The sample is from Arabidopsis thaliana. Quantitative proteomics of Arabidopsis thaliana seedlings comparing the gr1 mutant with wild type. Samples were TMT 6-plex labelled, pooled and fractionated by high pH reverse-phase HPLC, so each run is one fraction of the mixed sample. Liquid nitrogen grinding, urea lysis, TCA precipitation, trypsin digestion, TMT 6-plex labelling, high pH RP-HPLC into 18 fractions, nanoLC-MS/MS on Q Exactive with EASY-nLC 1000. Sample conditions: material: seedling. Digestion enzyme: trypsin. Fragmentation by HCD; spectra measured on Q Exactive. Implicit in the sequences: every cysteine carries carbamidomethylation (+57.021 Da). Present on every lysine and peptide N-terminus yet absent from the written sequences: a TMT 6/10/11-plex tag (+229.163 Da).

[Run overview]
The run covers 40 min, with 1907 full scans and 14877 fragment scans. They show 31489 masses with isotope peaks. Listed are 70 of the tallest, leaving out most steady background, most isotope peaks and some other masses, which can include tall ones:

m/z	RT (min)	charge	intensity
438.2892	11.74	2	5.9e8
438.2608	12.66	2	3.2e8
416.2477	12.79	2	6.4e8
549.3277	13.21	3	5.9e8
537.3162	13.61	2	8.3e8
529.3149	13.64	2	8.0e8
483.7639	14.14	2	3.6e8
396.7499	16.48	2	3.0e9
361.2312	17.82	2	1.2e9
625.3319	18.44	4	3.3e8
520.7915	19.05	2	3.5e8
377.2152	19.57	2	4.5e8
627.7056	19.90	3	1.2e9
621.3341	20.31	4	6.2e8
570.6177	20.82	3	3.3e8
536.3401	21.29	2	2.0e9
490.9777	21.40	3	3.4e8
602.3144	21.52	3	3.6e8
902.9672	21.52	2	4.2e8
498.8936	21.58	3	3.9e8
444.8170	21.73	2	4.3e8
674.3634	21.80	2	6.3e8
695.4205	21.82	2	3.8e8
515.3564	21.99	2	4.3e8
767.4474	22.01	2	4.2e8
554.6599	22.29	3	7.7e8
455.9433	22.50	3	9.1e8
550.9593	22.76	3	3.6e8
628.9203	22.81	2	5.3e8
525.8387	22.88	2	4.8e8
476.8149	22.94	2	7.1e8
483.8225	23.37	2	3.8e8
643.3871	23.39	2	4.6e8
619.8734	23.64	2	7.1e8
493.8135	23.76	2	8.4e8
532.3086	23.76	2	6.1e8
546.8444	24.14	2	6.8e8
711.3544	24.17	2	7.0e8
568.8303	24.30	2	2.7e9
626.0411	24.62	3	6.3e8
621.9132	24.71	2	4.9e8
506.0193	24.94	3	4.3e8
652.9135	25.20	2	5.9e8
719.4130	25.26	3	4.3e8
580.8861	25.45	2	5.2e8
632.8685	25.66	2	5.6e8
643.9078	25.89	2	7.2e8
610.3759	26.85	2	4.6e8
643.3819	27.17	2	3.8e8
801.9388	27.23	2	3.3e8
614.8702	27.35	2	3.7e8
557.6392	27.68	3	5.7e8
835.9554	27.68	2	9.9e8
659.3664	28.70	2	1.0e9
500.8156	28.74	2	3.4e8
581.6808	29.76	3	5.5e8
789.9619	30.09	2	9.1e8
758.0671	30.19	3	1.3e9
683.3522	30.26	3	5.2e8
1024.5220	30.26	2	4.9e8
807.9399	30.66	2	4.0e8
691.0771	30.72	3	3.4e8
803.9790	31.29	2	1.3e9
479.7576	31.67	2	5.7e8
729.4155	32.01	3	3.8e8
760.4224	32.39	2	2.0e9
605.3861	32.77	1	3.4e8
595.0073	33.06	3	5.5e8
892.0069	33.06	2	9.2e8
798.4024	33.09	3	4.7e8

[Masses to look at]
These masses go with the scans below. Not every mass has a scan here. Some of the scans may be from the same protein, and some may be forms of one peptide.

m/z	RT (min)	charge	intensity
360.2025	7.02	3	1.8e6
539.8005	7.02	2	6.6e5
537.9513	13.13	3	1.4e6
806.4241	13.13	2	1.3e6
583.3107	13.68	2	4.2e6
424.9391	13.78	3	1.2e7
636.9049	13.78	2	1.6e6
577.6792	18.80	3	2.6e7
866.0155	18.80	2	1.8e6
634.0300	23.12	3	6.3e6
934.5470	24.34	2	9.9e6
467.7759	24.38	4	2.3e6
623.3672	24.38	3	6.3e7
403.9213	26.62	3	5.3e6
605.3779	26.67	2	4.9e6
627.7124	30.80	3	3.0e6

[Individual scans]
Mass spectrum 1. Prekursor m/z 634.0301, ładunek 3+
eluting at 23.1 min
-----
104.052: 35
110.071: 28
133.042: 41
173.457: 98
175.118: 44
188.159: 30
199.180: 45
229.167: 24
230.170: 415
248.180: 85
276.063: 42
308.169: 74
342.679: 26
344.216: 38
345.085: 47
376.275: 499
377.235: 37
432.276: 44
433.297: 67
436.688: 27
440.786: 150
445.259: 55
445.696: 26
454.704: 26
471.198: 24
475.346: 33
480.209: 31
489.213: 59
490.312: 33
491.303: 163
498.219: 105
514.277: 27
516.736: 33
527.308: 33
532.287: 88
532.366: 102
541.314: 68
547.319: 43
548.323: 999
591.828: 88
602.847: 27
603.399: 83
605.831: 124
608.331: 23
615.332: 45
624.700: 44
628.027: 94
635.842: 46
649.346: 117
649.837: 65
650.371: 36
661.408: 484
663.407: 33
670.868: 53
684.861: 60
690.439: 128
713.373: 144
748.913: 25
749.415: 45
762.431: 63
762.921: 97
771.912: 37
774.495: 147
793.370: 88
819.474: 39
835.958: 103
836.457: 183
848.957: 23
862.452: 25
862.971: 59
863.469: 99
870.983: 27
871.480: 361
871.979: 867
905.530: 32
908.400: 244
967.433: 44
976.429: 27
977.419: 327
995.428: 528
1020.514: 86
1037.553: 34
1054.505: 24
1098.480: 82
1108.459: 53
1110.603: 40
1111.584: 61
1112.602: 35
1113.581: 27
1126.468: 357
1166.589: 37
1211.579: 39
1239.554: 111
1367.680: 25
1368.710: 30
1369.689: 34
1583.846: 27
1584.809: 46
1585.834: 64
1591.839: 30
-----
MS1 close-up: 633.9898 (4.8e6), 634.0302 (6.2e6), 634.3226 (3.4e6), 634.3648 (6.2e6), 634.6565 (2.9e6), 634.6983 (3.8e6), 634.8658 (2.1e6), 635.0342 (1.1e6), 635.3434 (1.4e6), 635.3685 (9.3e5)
Peptide: FKEW[+31.9898]ESAGVK
Confidence in the match: 90%
From: F9L1.8 protein (FNRL, Q9XI55)
Assignments: cleaved tag (230.170), y1 (376.275), b1 (377.235), b3(2+) (432.276), y2 (475.346), y3 (532.366), b4(2+) (541.314), y4 (603.399), b5(2+) (605.831), parent-18(3+) (628.027), b6(2+) (649.346), b7(2+) (684.861), y5 (690.439), b8(2+) (713.373), y9(2+) (762.431), b9(2+) (762.921), y6 (819.474), y7-17 (1020.514), y7 (1037.553), y8 (1166.589), b7 (1368.710)

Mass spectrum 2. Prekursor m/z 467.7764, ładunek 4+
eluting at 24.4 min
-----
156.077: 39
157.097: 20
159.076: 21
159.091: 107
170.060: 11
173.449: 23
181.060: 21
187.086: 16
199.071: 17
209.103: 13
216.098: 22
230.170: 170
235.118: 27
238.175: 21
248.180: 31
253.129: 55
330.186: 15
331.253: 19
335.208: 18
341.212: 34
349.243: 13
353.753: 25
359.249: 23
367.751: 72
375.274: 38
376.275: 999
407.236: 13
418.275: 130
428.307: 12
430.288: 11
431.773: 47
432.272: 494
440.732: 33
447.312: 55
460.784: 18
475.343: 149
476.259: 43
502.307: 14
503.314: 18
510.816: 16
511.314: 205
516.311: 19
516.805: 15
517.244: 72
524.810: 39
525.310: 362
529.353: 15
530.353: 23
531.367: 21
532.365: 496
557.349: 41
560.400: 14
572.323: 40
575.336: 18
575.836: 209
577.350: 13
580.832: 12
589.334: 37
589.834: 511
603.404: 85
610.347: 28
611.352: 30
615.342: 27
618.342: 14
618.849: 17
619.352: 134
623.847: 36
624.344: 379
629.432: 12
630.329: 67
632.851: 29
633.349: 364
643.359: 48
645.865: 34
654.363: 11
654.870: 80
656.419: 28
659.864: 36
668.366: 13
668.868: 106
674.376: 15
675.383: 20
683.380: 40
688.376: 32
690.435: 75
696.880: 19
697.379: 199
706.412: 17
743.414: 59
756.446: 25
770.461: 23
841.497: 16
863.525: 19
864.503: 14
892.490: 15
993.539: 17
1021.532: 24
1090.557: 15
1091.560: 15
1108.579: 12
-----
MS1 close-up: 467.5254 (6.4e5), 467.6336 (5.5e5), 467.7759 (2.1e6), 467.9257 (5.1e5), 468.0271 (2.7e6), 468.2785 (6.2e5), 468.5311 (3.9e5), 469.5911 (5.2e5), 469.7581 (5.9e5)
Against scan 1, the neutral mass is about 31.99 Da lighter. Recurring here: scan 1's b3(2+), y1, y2, y3, y4 and y5. Moved by the same mass, divided by the ion's charge: scan 1's b4(2+) to 525.310, b5(2+) to 589.834, b6(2+) to 633.349, b7(2+) to 668.868, b8(2+) to 697.379.
Peptide: FKEWESAGVK
Confidence in the match: 99%
From: F9L1.8 protein (FNRL, Q9XI55)
Assignments: int GV (157.097), int SA (159.076), imm. W (159.091), int SAG (216.098), cleaved tag (230.170), y2(2+) (238.175), a1 (349.243), y1-17 (359.249), b2(2+) (367.751), y1 (376.275), b3(2+) (432.272), y2 (475.343), b4-18(2+) (516.311), b4(2+) (525.310), y3 (532.365), b5-18(2+) (580.832), b5(2+) (589.834), y4 (603.404), b6-18(2+) (624.344), b6(2+) (633.349), b7-18(2+) (659.864), b7(2+) (668.868), b8-18(2+) (688.376), y5 (690.435), b8(2+) (697.379)
Likely interfering peptide: VVEVNALAK, charge 3, m/z 467.63; its peaks: b2 (428.307), y2 (447.312), b3 (557.349), y3 (560.400), b4 (656.419), b5 (770.461), b6 (841.497)

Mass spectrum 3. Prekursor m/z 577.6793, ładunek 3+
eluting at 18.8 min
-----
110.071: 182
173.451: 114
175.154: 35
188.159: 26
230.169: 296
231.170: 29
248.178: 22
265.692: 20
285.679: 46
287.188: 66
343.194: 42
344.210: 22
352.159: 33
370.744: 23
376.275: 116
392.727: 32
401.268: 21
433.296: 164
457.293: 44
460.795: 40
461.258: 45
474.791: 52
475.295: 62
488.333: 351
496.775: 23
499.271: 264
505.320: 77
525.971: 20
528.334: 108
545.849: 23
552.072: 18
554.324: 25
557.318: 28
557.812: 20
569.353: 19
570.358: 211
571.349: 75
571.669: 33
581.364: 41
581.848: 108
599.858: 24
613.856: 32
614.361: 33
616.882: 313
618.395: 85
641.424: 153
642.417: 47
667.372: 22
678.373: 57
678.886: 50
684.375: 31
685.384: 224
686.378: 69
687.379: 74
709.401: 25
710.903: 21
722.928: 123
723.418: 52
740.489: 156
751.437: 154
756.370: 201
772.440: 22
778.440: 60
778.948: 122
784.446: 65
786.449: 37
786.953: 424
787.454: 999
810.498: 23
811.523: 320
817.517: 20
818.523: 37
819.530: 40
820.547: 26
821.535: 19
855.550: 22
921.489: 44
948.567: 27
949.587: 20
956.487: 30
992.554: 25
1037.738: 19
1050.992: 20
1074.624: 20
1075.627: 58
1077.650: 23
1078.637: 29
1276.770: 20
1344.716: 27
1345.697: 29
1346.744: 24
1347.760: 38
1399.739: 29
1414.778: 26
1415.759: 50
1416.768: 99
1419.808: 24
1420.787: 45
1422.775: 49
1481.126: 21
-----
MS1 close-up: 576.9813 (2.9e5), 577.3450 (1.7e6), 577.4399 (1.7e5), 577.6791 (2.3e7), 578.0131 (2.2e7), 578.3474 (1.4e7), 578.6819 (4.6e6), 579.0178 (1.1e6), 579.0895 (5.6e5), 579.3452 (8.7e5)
Peptide: GPDAADKLEK
Confidence in the match: 99%
From: ATPase GET3B (GET3B, A1L4Y1)
Assignments: cleaved tag (230.169), b1 (287.188), y1 (376.275), y4(2+) (488.333), b3 (499.271), y2 (505.320), y5(2+) (545.849), b7(2+) (557.318), parent-18(3+) (571.669), y6(2+) (581.364), b8(2+) (613.856), b8(2+) M+1 (614.361), y7(2+) (616.882), y3 (618.395), b9(2+) (678.373), y9(2+) (722.928), b6 (756.370)

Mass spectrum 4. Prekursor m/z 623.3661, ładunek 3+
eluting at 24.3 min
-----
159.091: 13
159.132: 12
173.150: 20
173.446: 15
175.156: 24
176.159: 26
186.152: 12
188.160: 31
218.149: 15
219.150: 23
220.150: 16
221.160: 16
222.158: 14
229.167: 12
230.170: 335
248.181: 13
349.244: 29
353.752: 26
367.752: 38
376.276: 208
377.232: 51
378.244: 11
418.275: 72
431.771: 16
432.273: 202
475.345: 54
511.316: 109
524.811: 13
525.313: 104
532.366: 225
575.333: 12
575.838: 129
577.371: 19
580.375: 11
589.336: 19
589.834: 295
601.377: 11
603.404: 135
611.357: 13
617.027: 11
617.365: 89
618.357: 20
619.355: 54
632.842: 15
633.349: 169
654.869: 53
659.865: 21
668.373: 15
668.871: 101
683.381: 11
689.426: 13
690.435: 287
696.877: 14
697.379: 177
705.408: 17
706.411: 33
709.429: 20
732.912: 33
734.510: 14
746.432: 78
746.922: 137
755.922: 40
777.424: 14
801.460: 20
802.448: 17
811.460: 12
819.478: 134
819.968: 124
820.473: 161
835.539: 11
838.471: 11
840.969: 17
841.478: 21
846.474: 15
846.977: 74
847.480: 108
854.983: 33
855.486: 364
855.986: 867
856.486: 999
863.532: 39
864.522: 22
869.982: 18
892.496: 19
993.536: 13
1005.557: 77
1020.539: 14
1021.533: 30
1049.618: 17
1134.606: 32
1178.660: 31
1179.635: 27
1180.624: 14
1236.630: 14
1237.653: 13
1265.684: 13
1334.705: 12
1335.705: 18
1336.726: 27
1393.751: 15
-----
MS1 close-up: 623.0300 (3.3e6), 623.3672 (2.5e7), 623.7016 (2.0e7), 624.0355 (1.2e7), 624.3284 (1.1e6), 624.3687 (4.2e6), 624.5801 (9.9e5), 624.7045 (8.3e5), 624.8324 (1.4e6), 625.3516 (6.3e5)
The same neutral mass as scan 2, at another charge and at about the same time. Recurring here: that scan's b6(2+), b7(2+), b8(2+), y1, y2, y3, y4 and y5.
Peptide: FKEWESAGVK
Confidence in the match: 99%
From: F9L1.8 protein (FNRL, Q9XI55)
Assignments: imm. W (159.091), cleaved tag (230.170), a1 (349.244), b2(2+) (367.752), y1 (376.276), b3(2+) (432.273), y2 (475.345), b4(2+) (525.313), y3 (532.366), b5(2+) (589.834), y4 (603.404), parent-18(3+) (617.365), b6(2+) (633.349), b7-18(2+) (659.865), b7(2+) (668.871), y5 (690.435), b8(2+) (697.379), y9(2+) (746.432), y6-18 (801.460), y6-17 (802.448), y6 (819.478), a3 (835.539), b3 (863.532), y7 (1005.557), b4 (1049.618), y8 (1134.606), b5 (1178.660), b6 (1265.684), b7 (1336.726), b8 (1393.751)

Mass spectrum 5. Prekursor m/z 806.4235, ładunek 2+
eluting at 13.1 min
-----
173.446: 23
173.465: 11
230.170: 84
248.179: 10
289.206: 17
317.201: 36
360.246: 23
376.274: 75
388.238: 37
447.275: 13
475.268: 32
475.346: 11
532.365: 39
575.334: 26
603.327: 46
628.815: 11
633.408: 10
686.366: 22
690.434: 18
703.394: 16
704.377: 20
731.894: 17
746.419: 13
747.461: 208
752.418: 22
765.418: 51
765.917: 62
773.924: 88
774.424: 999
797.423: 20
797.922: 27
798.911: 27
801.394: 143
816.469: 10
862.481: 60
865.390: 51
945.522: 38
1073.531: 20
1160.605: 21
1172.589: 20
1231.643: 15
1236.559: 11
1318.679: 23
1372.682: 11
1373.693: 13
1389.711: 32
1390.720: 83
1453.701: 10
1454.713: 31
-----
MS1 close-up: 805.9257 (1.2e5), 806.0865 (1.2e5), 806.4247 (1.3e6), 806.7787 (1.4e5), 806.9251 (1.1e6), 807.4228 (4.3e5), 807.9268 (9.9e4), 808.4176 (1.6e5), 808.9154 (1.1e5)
Peptide: SASQM[+15.9949]N[+0.9840]GGTGVK
Confidence in the match: 99%
From: ATPase GET3B (GET3B, A1L4Y1)
Assignments: cleaved tag (230.170), a1 (289.206), b1 (317.201), a2 (360.246), y1 (376.274), b2 (388.238), a3 (447.275), b3 (475.268), y2 (475.346), y3 (532.365), a4 (575.334), b4 (603.327), y4 (633.408), b5-64 (686.366), y5 (690.434), y6 (747.461), parent-64(2+) (774.424), parent-18(2+) (797.423), parent-18(2+) M+1 (797.922), b6-64 (801.394), y7 (862.481), b6 (865.390), y8-64 (945.522), y10-64 (1160.605), y11-64 (1231.643), b11 (1236.559)

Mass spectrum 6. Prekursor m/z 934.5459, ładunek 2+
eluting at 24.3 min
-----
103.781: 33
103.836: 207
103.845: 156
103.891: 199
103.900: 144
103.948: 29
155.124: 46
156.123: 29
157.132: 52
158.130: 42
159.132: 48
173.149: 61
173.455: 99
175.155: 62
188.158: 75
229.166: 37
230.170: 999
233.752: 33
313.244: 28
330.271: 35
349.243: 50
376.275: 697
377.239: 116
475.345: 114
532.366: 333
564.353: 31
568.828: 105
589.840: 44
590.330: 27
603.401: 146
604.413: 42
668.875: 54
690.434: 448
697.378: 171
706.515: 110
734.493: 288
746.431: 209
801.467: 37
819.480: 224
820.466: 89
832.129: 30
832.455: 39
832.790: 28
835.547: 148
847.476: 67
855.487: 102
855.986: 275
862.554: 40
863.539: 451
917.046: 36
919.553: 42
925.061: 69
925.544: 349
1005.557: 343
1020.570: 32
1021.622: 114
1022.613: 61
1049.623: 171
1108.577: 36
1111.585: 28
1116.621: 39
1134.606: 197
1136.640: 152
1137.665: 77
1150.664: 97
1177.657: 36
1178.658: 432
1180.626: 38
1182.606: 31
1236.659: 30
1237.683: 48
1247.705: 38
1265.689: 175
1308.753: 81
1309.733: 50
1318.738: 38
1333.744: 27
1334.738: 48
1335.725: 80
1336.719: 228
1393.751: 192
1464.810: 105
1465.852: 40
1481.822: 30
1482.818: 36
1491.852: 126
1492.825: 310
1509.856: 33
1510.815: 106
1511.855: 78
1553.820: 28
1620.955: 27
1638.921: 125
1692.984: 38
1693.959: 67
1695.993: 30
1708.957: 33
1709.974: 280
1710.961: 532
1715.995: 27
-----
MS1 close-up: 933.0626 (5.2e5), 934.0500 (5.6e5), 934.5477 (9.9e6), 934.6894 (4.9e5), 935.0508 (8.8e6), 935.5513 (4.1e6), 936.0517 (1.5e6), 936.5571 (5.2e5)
Same neutral mass as scan 2, at another charge and at about the same time. Shared peaks include that scan's b5(2+), b7(2+), b8(2+), y1, y2, y3, y4 and y5.
Peptide: FKEWESAGVK
Confidence in the match: 99%
From: F9L1.8 protein (FNRL, Q9XI55)
Assignments: cleaved tag (230.170), a1 (349.243), y1 (376.275), b1 (377.239), y2 (475.345), y3 (532.366), b5(2+) (589.840), y4 (603.401), b7(2+) (668.875), y5 (690.434), b8(2+) (697.378), b2 (734.493), y9(2+) (746.431), y6-18 (801.467), y6 (819.480), a3 (835.547), b3 (863.539), parent-18(2+) (925.544), y7 (1005.557), a4 (1021.622), b4 (1049.623), y8 (1134.606), a5 (1150.664), b5 (1178.658), b6 (1265.689), b7-18 (1318.738), b7 (1336.719), b8 (1393.751), y9 (1491.852), b9 (1492.825)

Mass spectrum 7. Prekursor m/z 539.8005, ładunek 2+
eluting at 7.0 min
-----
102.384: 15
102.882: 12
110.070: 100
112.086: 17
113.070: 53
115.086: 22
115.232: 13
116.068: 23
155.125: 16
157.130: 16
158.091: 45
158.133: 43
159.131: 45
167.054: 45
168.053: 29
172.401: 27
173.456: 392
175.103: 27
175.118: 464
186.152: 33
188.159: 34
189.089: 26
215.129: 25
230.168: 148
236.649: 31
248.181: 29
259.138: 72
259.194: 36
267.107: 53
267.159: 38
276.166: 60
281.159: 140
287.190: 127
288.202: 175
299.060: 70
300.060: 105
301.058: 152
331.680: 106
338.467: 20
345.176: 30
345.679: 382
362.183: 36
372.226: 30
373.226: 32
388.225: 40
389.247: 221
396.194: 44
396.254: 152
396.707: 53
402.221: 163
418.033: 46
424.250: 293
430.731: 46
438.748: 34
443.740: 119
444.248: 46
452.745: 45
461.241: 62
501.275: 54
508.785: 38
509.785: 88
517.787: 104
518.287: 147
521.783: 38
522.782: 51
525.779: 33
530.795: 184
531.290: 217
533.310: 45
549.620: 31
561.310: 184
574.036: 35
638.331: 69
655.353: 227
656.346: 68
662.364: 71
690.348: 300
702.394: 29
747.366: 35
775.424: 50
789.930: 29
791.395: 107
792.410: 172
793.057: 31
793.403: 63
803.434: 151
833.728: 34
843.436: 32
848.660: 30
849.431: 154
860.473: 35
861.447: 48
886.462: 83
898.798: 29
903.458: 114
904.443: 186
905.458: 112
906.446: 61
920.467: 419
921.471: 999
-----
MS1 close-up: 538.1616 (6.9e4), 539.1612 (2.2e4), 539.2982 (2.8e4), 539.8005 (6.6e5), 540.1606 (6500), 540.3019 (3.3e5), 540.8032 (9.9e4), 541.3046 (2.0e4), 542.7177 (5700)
Peptide: GHHELTR
Confidence in the match: 99%
From: ATP-dependent zinc metalloprotease FTSH 12, chloroplastic (FTSH12, Q9SAJ3)
Assignments: imm. H (110.070), imm. R-17 (112.086), y1-17 (158.091), y1 (175.118), cleaved tag (230.168), y2-17 (259.138), a1 (259.194), int HE (267.107), y2 (276.166), b1 (287.190), b4(2+) (345.679), y3-17 (372.226), y3 (389.247), a2 (396.254), y6(2+) (396.707), b5(2+) (402.221), b2 (424.250), b6-18(2+) (443.740), b6(2+) (452.745), y4 (518.287), parent-18(2+) (530.795), parent-17(2+) (531.290), a3 (533.310), b3 (561.310), y5-17 (638.331), y5 (655.353), b4 (690.348), y6 (792.410), b5 (803.434), b6-18 (886.462)

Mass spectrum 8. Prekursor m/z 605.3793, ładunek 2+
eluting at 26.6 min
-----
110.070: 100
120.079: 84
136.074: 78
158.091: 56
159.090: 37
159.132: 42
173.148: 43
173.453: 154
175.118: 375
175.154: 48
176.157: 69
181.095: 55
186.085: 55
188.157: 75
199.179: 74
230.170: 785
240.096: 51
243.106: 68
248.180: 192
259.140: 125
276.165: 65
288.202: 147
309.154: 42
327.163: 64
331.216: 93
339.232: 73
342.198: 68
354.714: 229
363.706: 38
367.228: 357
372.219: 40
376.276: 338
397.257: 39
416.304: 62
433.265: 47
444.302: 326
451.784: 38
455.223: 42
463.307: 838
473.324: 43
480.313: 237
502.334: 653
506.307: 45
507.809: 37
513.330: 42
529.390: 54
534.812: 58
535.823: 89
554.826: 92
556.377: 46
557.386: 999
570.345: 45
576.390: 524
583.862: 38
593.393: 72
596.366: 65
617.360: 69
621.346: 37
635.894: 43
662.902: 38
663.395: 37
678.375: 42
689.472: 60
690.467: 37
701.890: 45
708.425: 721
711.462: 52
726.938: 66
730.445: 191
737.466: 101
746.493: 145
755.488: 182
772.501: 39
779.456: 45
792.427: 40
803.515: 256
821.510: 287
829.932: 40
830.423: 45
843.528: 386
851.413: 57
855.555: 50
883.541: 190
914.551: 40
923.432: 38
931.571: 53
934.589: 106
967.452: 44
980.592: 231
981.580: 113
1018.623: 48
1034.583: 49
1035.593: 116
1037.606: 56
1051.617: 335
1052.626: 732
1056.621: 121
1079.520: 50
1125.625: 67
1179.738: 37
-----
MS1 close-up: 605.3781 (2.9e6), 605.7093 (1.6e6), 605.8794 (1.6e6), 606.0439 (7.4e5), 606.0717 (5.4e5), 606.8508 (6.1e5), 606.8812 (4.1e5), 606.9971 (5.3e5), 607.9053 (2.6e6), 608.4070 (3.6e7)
Peptide: HILDLITR
Confidence in the match: 99%
From: ATP-dependent zinc metalloprotease FTSH 12, chloroplastic (FTSH12, Q9SAJ3)
Assignments: imm. H (110.070), y1-17 (158.091), y1 (175.118), cleaved tag (230.170), y2-17 (259.140), y2 (276.165), a1 (339.232), b4(2+) (354.714), b1 (367.228), b2 (480.313), y4 (502.334), b3 (593.393), y5 (617.360), b4 (708.425), y6 (730.445), b5 (821.510), y7 (843.528), b6 (934.589)

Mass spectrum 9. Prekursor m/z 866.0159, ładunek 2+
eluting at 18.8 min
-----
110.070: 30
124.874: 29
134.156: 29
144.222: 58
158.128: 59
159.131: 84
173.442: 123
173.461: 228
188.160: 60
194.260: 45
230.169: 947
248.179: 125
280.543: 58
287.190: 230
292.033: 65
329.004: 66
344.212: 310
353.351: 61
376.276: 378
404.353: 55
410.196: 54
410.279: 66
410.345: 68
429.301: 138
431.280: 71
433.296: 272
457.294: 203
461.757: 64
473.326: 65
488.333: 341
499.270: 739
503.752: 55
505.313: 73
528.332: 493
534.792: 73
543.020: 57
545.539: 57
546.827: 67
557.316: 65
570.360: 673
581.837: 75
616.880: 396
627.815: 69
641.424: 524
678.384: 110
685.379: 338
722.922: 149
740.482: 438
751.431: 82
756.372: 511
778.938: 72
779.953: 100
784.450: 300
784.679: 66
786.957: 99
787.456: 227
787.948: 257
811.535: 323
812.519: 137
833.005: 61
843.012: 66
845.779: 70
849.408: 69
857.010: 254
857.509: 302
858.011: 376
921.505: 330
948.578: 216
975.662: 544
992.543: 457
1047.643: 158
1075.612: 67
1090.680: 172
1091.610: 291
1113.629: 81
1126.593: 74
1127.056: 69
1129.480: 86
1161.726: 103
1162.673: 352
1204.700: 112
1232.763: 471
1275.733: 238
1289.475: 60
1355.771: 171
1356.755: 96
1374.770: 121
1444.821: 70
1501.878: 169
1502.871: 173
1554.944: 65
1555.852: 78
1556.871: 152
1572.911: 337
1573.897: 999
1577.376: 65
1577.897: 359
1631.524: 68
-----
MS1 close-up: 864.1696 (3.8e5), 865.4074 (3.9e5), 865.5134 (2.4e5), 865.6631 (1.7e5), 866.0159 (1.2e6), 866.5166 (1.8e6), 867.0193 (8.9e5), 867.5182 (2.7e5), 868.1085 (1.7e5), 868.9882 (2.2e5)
The same neutral mass as scan 3, at another charge and at about the same time. The peaks in common include that scan's b3, b6, b7(2+), b9(2+), y1, y2, y7(2+) and y9(2+).
Peptide: GPDAADKLEK
Confidence in the match: 99%
From: ATPase GET3B (GET3B, A1L4Y1)
Assignments: cleaved tag (230.169), b1 (287.190), y1 (376.276), b3 (499.270), y2 (505.313), b7(2+) (557.316), y7(2+) (616.880), b9(2+) (678.384), y9(2+) (722.922), b6 (756.372), parent-18(2+) (857.010), parent-17(2+) (857.509), parent-17(2+) M+1 (858.011), y4 (975.662), y5 (1090.680), b7 (1113.629), y6 (1161.726), y7 (1232.763), b9 (1355.771), y9 (1444.821)

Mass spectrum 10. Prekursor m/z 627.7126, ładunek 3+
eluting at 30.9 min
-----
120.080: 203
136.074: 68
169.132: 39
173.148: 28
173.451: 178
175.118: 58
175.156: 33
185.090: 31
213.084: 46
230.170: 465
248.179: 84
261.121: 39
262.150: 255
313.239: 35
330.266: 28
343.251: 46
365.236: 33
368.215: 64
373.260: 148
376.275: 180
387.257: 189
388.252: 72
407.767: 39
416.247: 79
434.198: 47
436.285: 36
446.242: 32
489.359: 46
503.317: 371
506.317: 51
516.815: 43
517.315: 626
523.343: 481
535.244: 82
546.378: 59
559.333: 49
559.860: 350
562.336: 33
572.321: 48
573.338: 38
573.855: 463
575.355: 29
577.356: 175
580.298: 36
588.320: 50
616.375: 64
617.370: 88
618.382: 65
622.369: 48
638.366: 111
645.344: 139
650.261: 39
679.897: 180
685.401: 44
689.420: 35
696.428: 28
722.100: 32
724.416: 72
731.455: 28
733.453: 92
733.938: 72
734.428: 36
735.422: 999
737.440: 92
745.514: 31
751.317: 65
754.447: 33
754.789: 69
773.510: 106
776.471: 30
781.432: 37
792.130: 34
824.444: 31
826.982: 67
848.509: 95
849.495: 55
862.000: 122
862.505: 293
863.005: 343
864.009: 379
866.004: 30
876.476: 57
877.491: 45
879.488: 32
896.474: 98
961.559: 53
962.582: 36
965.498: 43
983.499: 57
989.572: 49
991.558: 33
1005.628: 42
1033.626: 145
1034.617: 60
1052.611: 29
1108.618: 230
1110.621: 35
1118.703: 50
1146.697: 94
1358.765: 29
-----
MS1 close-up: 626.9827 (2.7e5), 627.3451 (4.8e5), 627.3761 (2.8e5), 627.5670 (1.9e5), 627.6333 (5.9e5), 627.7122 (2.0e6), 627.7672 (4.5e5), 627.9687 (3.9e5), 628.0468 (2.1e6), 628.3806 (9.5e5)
Peptide: WKPYIPDFK
Confidence in the match: 99%
From: 3-ketoacyl-CoA synthase 5 (KCS5, Q9C6L5) (or a close relative)
Assignments: imm. F (120.080), imm. Y (136.074), cleaved tag (230.170), int PY (261.121), y4(2+) (368.215), y1 (376.275), b2(2+) (387.257), a1 (388.252), b1 (416.247), y2-17 (506.317), b4(2+) (517.315), y2 (523.343), b5(2+) (573.855), int KPY (618.382), y3 (638.366), b7(2+) (679.897), y8(2+) (733.453), y4 (735.422), a2 (745.514), b2 (773.510), y5 (848.509), a4 (1005.628), b4 (1033.626), y7 (1108.618), a5 (1118.703), b5 (1146.697), b7 (1358.765)

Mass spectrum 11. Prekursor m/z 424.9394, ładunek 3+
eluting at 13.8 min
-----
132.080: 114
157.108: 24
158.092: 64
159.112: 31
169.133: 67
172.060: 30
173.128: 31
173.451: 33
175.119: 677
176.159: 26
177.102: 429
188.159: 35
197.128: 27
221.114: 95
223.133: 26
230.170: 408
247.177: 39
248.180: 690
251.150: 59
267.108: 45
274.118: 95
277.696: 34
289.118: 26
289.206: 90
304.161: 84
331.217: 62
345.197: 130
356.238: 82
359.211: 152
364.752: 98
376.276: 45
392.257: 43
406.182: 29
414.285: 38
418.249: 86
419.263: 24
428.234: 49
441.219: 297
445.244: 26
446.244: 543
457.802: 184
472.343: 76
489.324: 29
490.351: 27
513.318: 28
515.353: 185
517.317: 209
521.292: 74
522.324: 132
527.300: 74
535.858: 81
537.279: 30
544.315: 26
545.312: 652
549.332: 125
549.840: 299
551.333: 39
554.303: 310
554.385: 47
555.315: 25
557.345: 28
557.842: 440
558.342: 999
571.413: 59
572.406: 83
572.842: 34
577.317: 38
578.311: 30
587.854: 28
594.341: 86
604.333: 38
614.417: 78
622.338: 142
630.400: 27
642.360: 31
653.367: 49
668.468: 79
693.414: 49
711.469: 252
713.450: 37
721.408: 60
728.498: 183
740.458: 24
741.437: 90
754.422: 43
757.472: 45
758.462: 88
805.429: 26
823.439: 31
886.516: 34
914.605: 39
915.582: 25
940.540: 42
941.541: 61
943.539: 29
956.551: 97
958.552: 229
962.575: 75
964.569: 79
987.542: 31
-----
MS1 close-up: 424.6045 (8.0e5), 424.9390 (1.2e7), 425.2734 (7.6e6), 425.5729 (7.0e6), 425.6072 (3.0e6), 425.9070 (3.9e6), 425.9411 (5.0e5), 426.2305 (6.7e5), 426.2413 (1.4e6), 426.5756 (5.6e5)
Peptide: ESVPVKR
Confidence in the match: 98%
From: ATPase GET3B (GET3B, A1L4Y1)
Assignments: y1-18 (157.108), y1-17 (158.092), y1 (175.119), cleaved tag (230.170), a1 (331.217), y4-17(2+) (356.238), b1 (359.211), y4(2+) (364.752), y5(2+) (414.285), a2 (418.249), parent-17(3+) (419.263), b2-18 (428.234), b2 (446.244), y6(2+) (457.802), y2-17 (515.353), a3 (517.317), b3-18 (527.300), b3 (545.312), int PVK (554.385), y3-17 (614.417), b4 (642.360), y4-17 (711.469), y4 (728.498), b5 (741.437), y6 (914.605)

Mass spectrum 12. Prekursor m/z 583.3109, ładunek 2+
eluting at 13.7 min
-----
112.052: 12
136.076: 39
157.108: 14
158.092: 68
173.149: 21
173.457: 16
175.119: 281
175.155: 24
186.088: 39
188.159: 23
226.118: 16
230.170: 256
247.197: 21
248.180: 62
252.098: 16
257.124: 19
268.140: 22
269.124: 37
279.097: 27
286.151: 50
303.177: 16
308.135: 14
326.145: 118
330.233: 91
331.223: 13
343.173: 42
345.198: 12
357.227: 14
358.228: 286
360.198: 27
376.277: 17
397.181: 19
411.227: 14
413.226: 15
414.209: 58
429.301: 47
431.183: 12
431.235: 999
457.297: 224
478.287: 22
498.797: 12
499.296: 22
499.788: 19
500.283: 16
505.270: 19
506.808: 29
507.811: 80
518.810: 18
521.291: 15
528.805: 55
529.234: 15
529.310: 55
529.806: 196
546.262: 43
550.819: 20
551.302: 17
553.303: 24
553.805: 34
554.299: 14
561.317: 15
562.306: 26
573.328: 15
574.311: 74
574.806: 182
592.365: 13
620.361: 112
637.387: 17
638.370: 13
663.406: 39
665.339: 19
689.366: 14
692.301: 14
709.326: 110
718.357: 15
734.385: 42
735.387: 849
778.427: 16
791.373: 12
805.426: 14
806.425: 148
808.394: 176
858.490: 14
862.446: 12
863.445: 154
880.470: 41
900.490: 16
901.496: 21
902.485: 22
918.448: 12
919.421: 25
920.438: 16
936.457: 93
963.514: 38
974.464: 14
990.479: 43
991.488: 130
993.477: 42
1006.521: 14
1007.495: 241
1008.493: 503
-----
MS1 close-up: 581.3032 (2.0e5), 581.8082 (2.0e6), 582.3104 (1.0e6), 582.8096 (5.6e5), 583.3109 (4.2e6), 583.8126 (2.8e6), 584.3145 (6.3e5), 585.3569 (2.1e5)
Peptide: QVYDAGQR
Confidence in the match: 99%
From: Pyridoxal phosphate homeostasis protein (At1g11930, Q944L8)
Assignments: imm. Y (136.076), y1-18 (157.108), y1-17 (158.092), y1 (175.119), int GQ (186.088), cleaved tag (230.170), int AGQ (257.124), int YD (279.097), y2-17 (286.151), y2 (303.177), a1 (330.233), y3-17 (343.173), b1 (358.228), y3 (360.198), y4-18 (413.226), y4-17 (414.209), a2 (429.301), y4 (431.235), b2 (457.297), y5-17 (529.234), y5 (546.262), parent-18(2+) (574.311), a3 (592.365), b3 (620.361), y6-17 (692.301), y6 (709.326), b4-17 (718.357), b4 (735.387), a5 (778.427), y7-17 (791.373), b5 (806.425), y7 (808.394), b6 (863.445)

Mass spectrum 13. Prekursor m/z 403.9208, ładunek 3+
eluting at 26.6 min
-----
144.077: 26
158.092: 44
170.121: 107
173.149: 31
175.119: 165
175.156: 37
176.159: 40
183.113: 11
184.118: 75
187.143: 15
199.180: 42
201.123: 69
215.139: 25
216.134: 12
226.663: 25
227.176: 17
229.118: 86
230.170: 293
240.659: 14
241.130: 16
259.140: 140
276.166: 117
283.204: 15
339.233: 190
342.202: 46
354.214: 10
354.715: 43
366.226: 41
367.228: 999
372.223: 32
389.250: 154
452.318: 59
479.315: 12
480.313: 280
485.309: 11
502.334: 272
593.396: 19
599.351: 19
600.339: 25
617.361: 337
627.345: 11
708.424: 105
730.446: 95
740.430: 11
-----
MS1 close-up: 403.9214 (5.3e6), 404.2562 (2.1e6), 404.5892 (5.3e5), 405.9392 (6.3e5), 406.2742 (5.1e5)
Same neutral mass as scan 8, in a different charge state and at about the same time. The peaks in common include scan 8's b3, b4, b4(2+), y1, y2, y4, y5 and y6.
Peptide: HILDLITR
Confidence in the match: 99%
From: ATP-dependent zinc metalloprotease FTSH 12, chloroplastic (FTSH12, Q9SAJ3)
Assignments: y1-17 (158.092), y1 (175.119), b1(2+) (184.118), int IT-28 (187.143), int IL-28 (199.180), int LD-28 (201.123), int IT (215.139), int IL (227.176), int LD (229.118), cleaved tag (230.170), b2(2+) (240.659), y2-17 (259.140), y2 (276.166), a1 (339.233), int ILD (342.202), b4(2+) (354.715), b1 (367.228), y3-17 (372.223), y3 (389.250), a2 (452.318), b2 (480.313), y4-17 (485.309), y4 (502.334), b3 (593.396), y5-18 (599.351), y5-17 (600.339), y5 (617.361), b4 (708.424), y6 (730.446)

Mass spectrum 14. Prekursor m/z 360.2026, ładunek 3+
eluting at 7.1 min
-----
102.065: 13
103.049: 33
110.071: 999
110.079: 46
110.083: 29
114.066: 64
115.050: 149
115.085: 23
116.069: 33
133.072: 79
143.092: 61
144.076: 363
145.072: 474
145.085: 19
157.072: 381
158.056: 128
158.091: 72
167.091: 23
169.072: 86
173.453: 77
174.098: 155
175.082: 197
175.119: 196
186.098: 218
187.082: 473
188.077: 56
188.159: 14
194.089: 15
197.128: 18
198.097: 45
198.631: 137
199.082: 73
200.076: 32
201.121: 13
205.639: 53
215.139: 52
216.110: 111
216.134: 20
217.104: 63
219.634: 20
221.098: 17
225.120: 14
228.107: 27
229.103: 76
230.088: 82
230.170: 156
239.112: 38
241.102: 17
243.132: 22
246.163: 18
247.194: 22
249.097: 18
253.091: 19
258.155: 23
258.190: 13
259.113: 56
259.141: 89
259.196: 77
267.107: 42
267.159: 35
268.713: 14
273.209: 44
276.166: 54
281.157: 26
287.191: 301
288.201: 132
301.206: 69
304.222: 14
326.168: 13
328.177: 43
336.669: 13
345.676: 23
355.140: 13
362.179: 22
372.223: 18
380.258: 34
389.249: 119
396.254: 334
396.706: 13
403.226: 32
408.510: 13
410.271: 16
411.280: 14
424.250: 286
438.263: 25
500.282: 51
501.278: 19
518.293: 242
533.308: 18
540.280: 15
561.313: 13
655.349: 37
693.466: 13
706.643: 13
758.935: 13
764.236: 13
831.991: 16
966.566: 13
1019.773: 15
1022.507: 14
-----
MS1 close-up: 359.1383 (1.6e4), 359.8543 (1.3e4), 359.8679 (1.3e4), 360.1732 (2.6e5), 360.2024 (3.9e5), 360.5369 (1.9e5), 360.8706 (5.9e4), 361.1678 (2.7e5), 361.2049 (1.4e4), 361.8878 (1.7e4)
Same neutral mass as scan 7, at another charge and at about the same time. Shared peaks include scan 7's b3, b4(2+), y1, y2, y3, y4, y5 and y6(2+).
Peptide: GHHELTR
Confidence in the match: 99%
From: ATP-dependent zinc metalloprotease FTSH 12, chloroplastic (FTSH12, Q9SAJ3)
Assignments: imm. H (110.071), y1-17 (158.091), y1 (175.119), cleaved tag (230.170), y2-18 (258.155), y2-17 (259.141), a1 (259.196), y2 (276.166), b3(2+) (281.157), b1 (287.191), y5(2+) (328.177), b4-18(2+) (336.669), b4(2+) (345.676), y3-17 (372.223), y3 (389.249), a2 (396.254), y6(2+) (396.706), b2 (424.250), y4-18 (500.282), y4 (518.293), a3 (533.308), b3 (561.313), y5 (655.349)

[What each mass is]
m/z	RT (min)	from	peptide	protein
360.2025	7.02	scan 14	GHHELTR	FTSH12
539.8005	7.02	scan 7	GHHELTR	FTSH12
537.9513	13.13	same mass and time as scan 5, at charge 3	SASQM[+15.9949]N[+0.9840]GGTGVK	GET3B
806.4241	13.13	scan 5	SASQM[+15.9949]N[+0.9840]GGTGVK	GET3B
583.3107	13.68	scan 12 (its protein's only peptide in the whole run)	QVYDAGQR	Pyridoxal phosphate homeostasis protein (Q944L8) (rests on one peptide)
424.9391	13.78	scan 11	ESVPVKR	GET3B
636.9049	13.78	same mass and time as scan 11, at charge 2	ESVPVKR	GET3B
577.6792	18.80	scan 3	GPDAADKLEK	GET3B
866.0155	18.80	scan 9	GPDAADKLEK	GET3B
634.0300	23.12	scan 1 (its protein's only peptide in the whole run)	FKEW[+31.9898]ESAGVK	FNRL (rests on one peptide)
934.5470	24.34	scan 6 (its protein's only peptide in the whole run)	FKEWESAGVK	FNRL (rests on one peptide)
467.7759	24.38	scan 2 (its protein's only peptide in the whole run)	FKEWESAGVK	FNRL (rests on one peptide)
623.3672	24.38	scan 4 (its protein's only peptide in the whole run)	FKEWESAGVK	FNRL (rests on one peptide)
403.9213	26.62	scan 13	HILDLITR	FTSH12
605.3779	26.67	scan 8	HILDLITR	FTSH12
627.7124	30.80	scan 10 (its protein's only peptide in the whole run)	WKPYIPDFK	KCS5 (or a close relative) (rests on one peptide)

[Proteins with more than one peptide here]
- Scans 3, 5, 9 and 11: 3 peptides of ATPase GET3B (GET3B, A1L4Y1). These scans cover residues 168-179, 285-294 and 338-344 of its 411 residues.
- Scans 7, 8, 13 and 14: 2 peptides of ATP-dependent zinc metalloprotease FTSH 12, chloroplastic (FTSH12, Q9SAJ3). These scans cover residues 118-124 and 938-945 of its 1008 residues.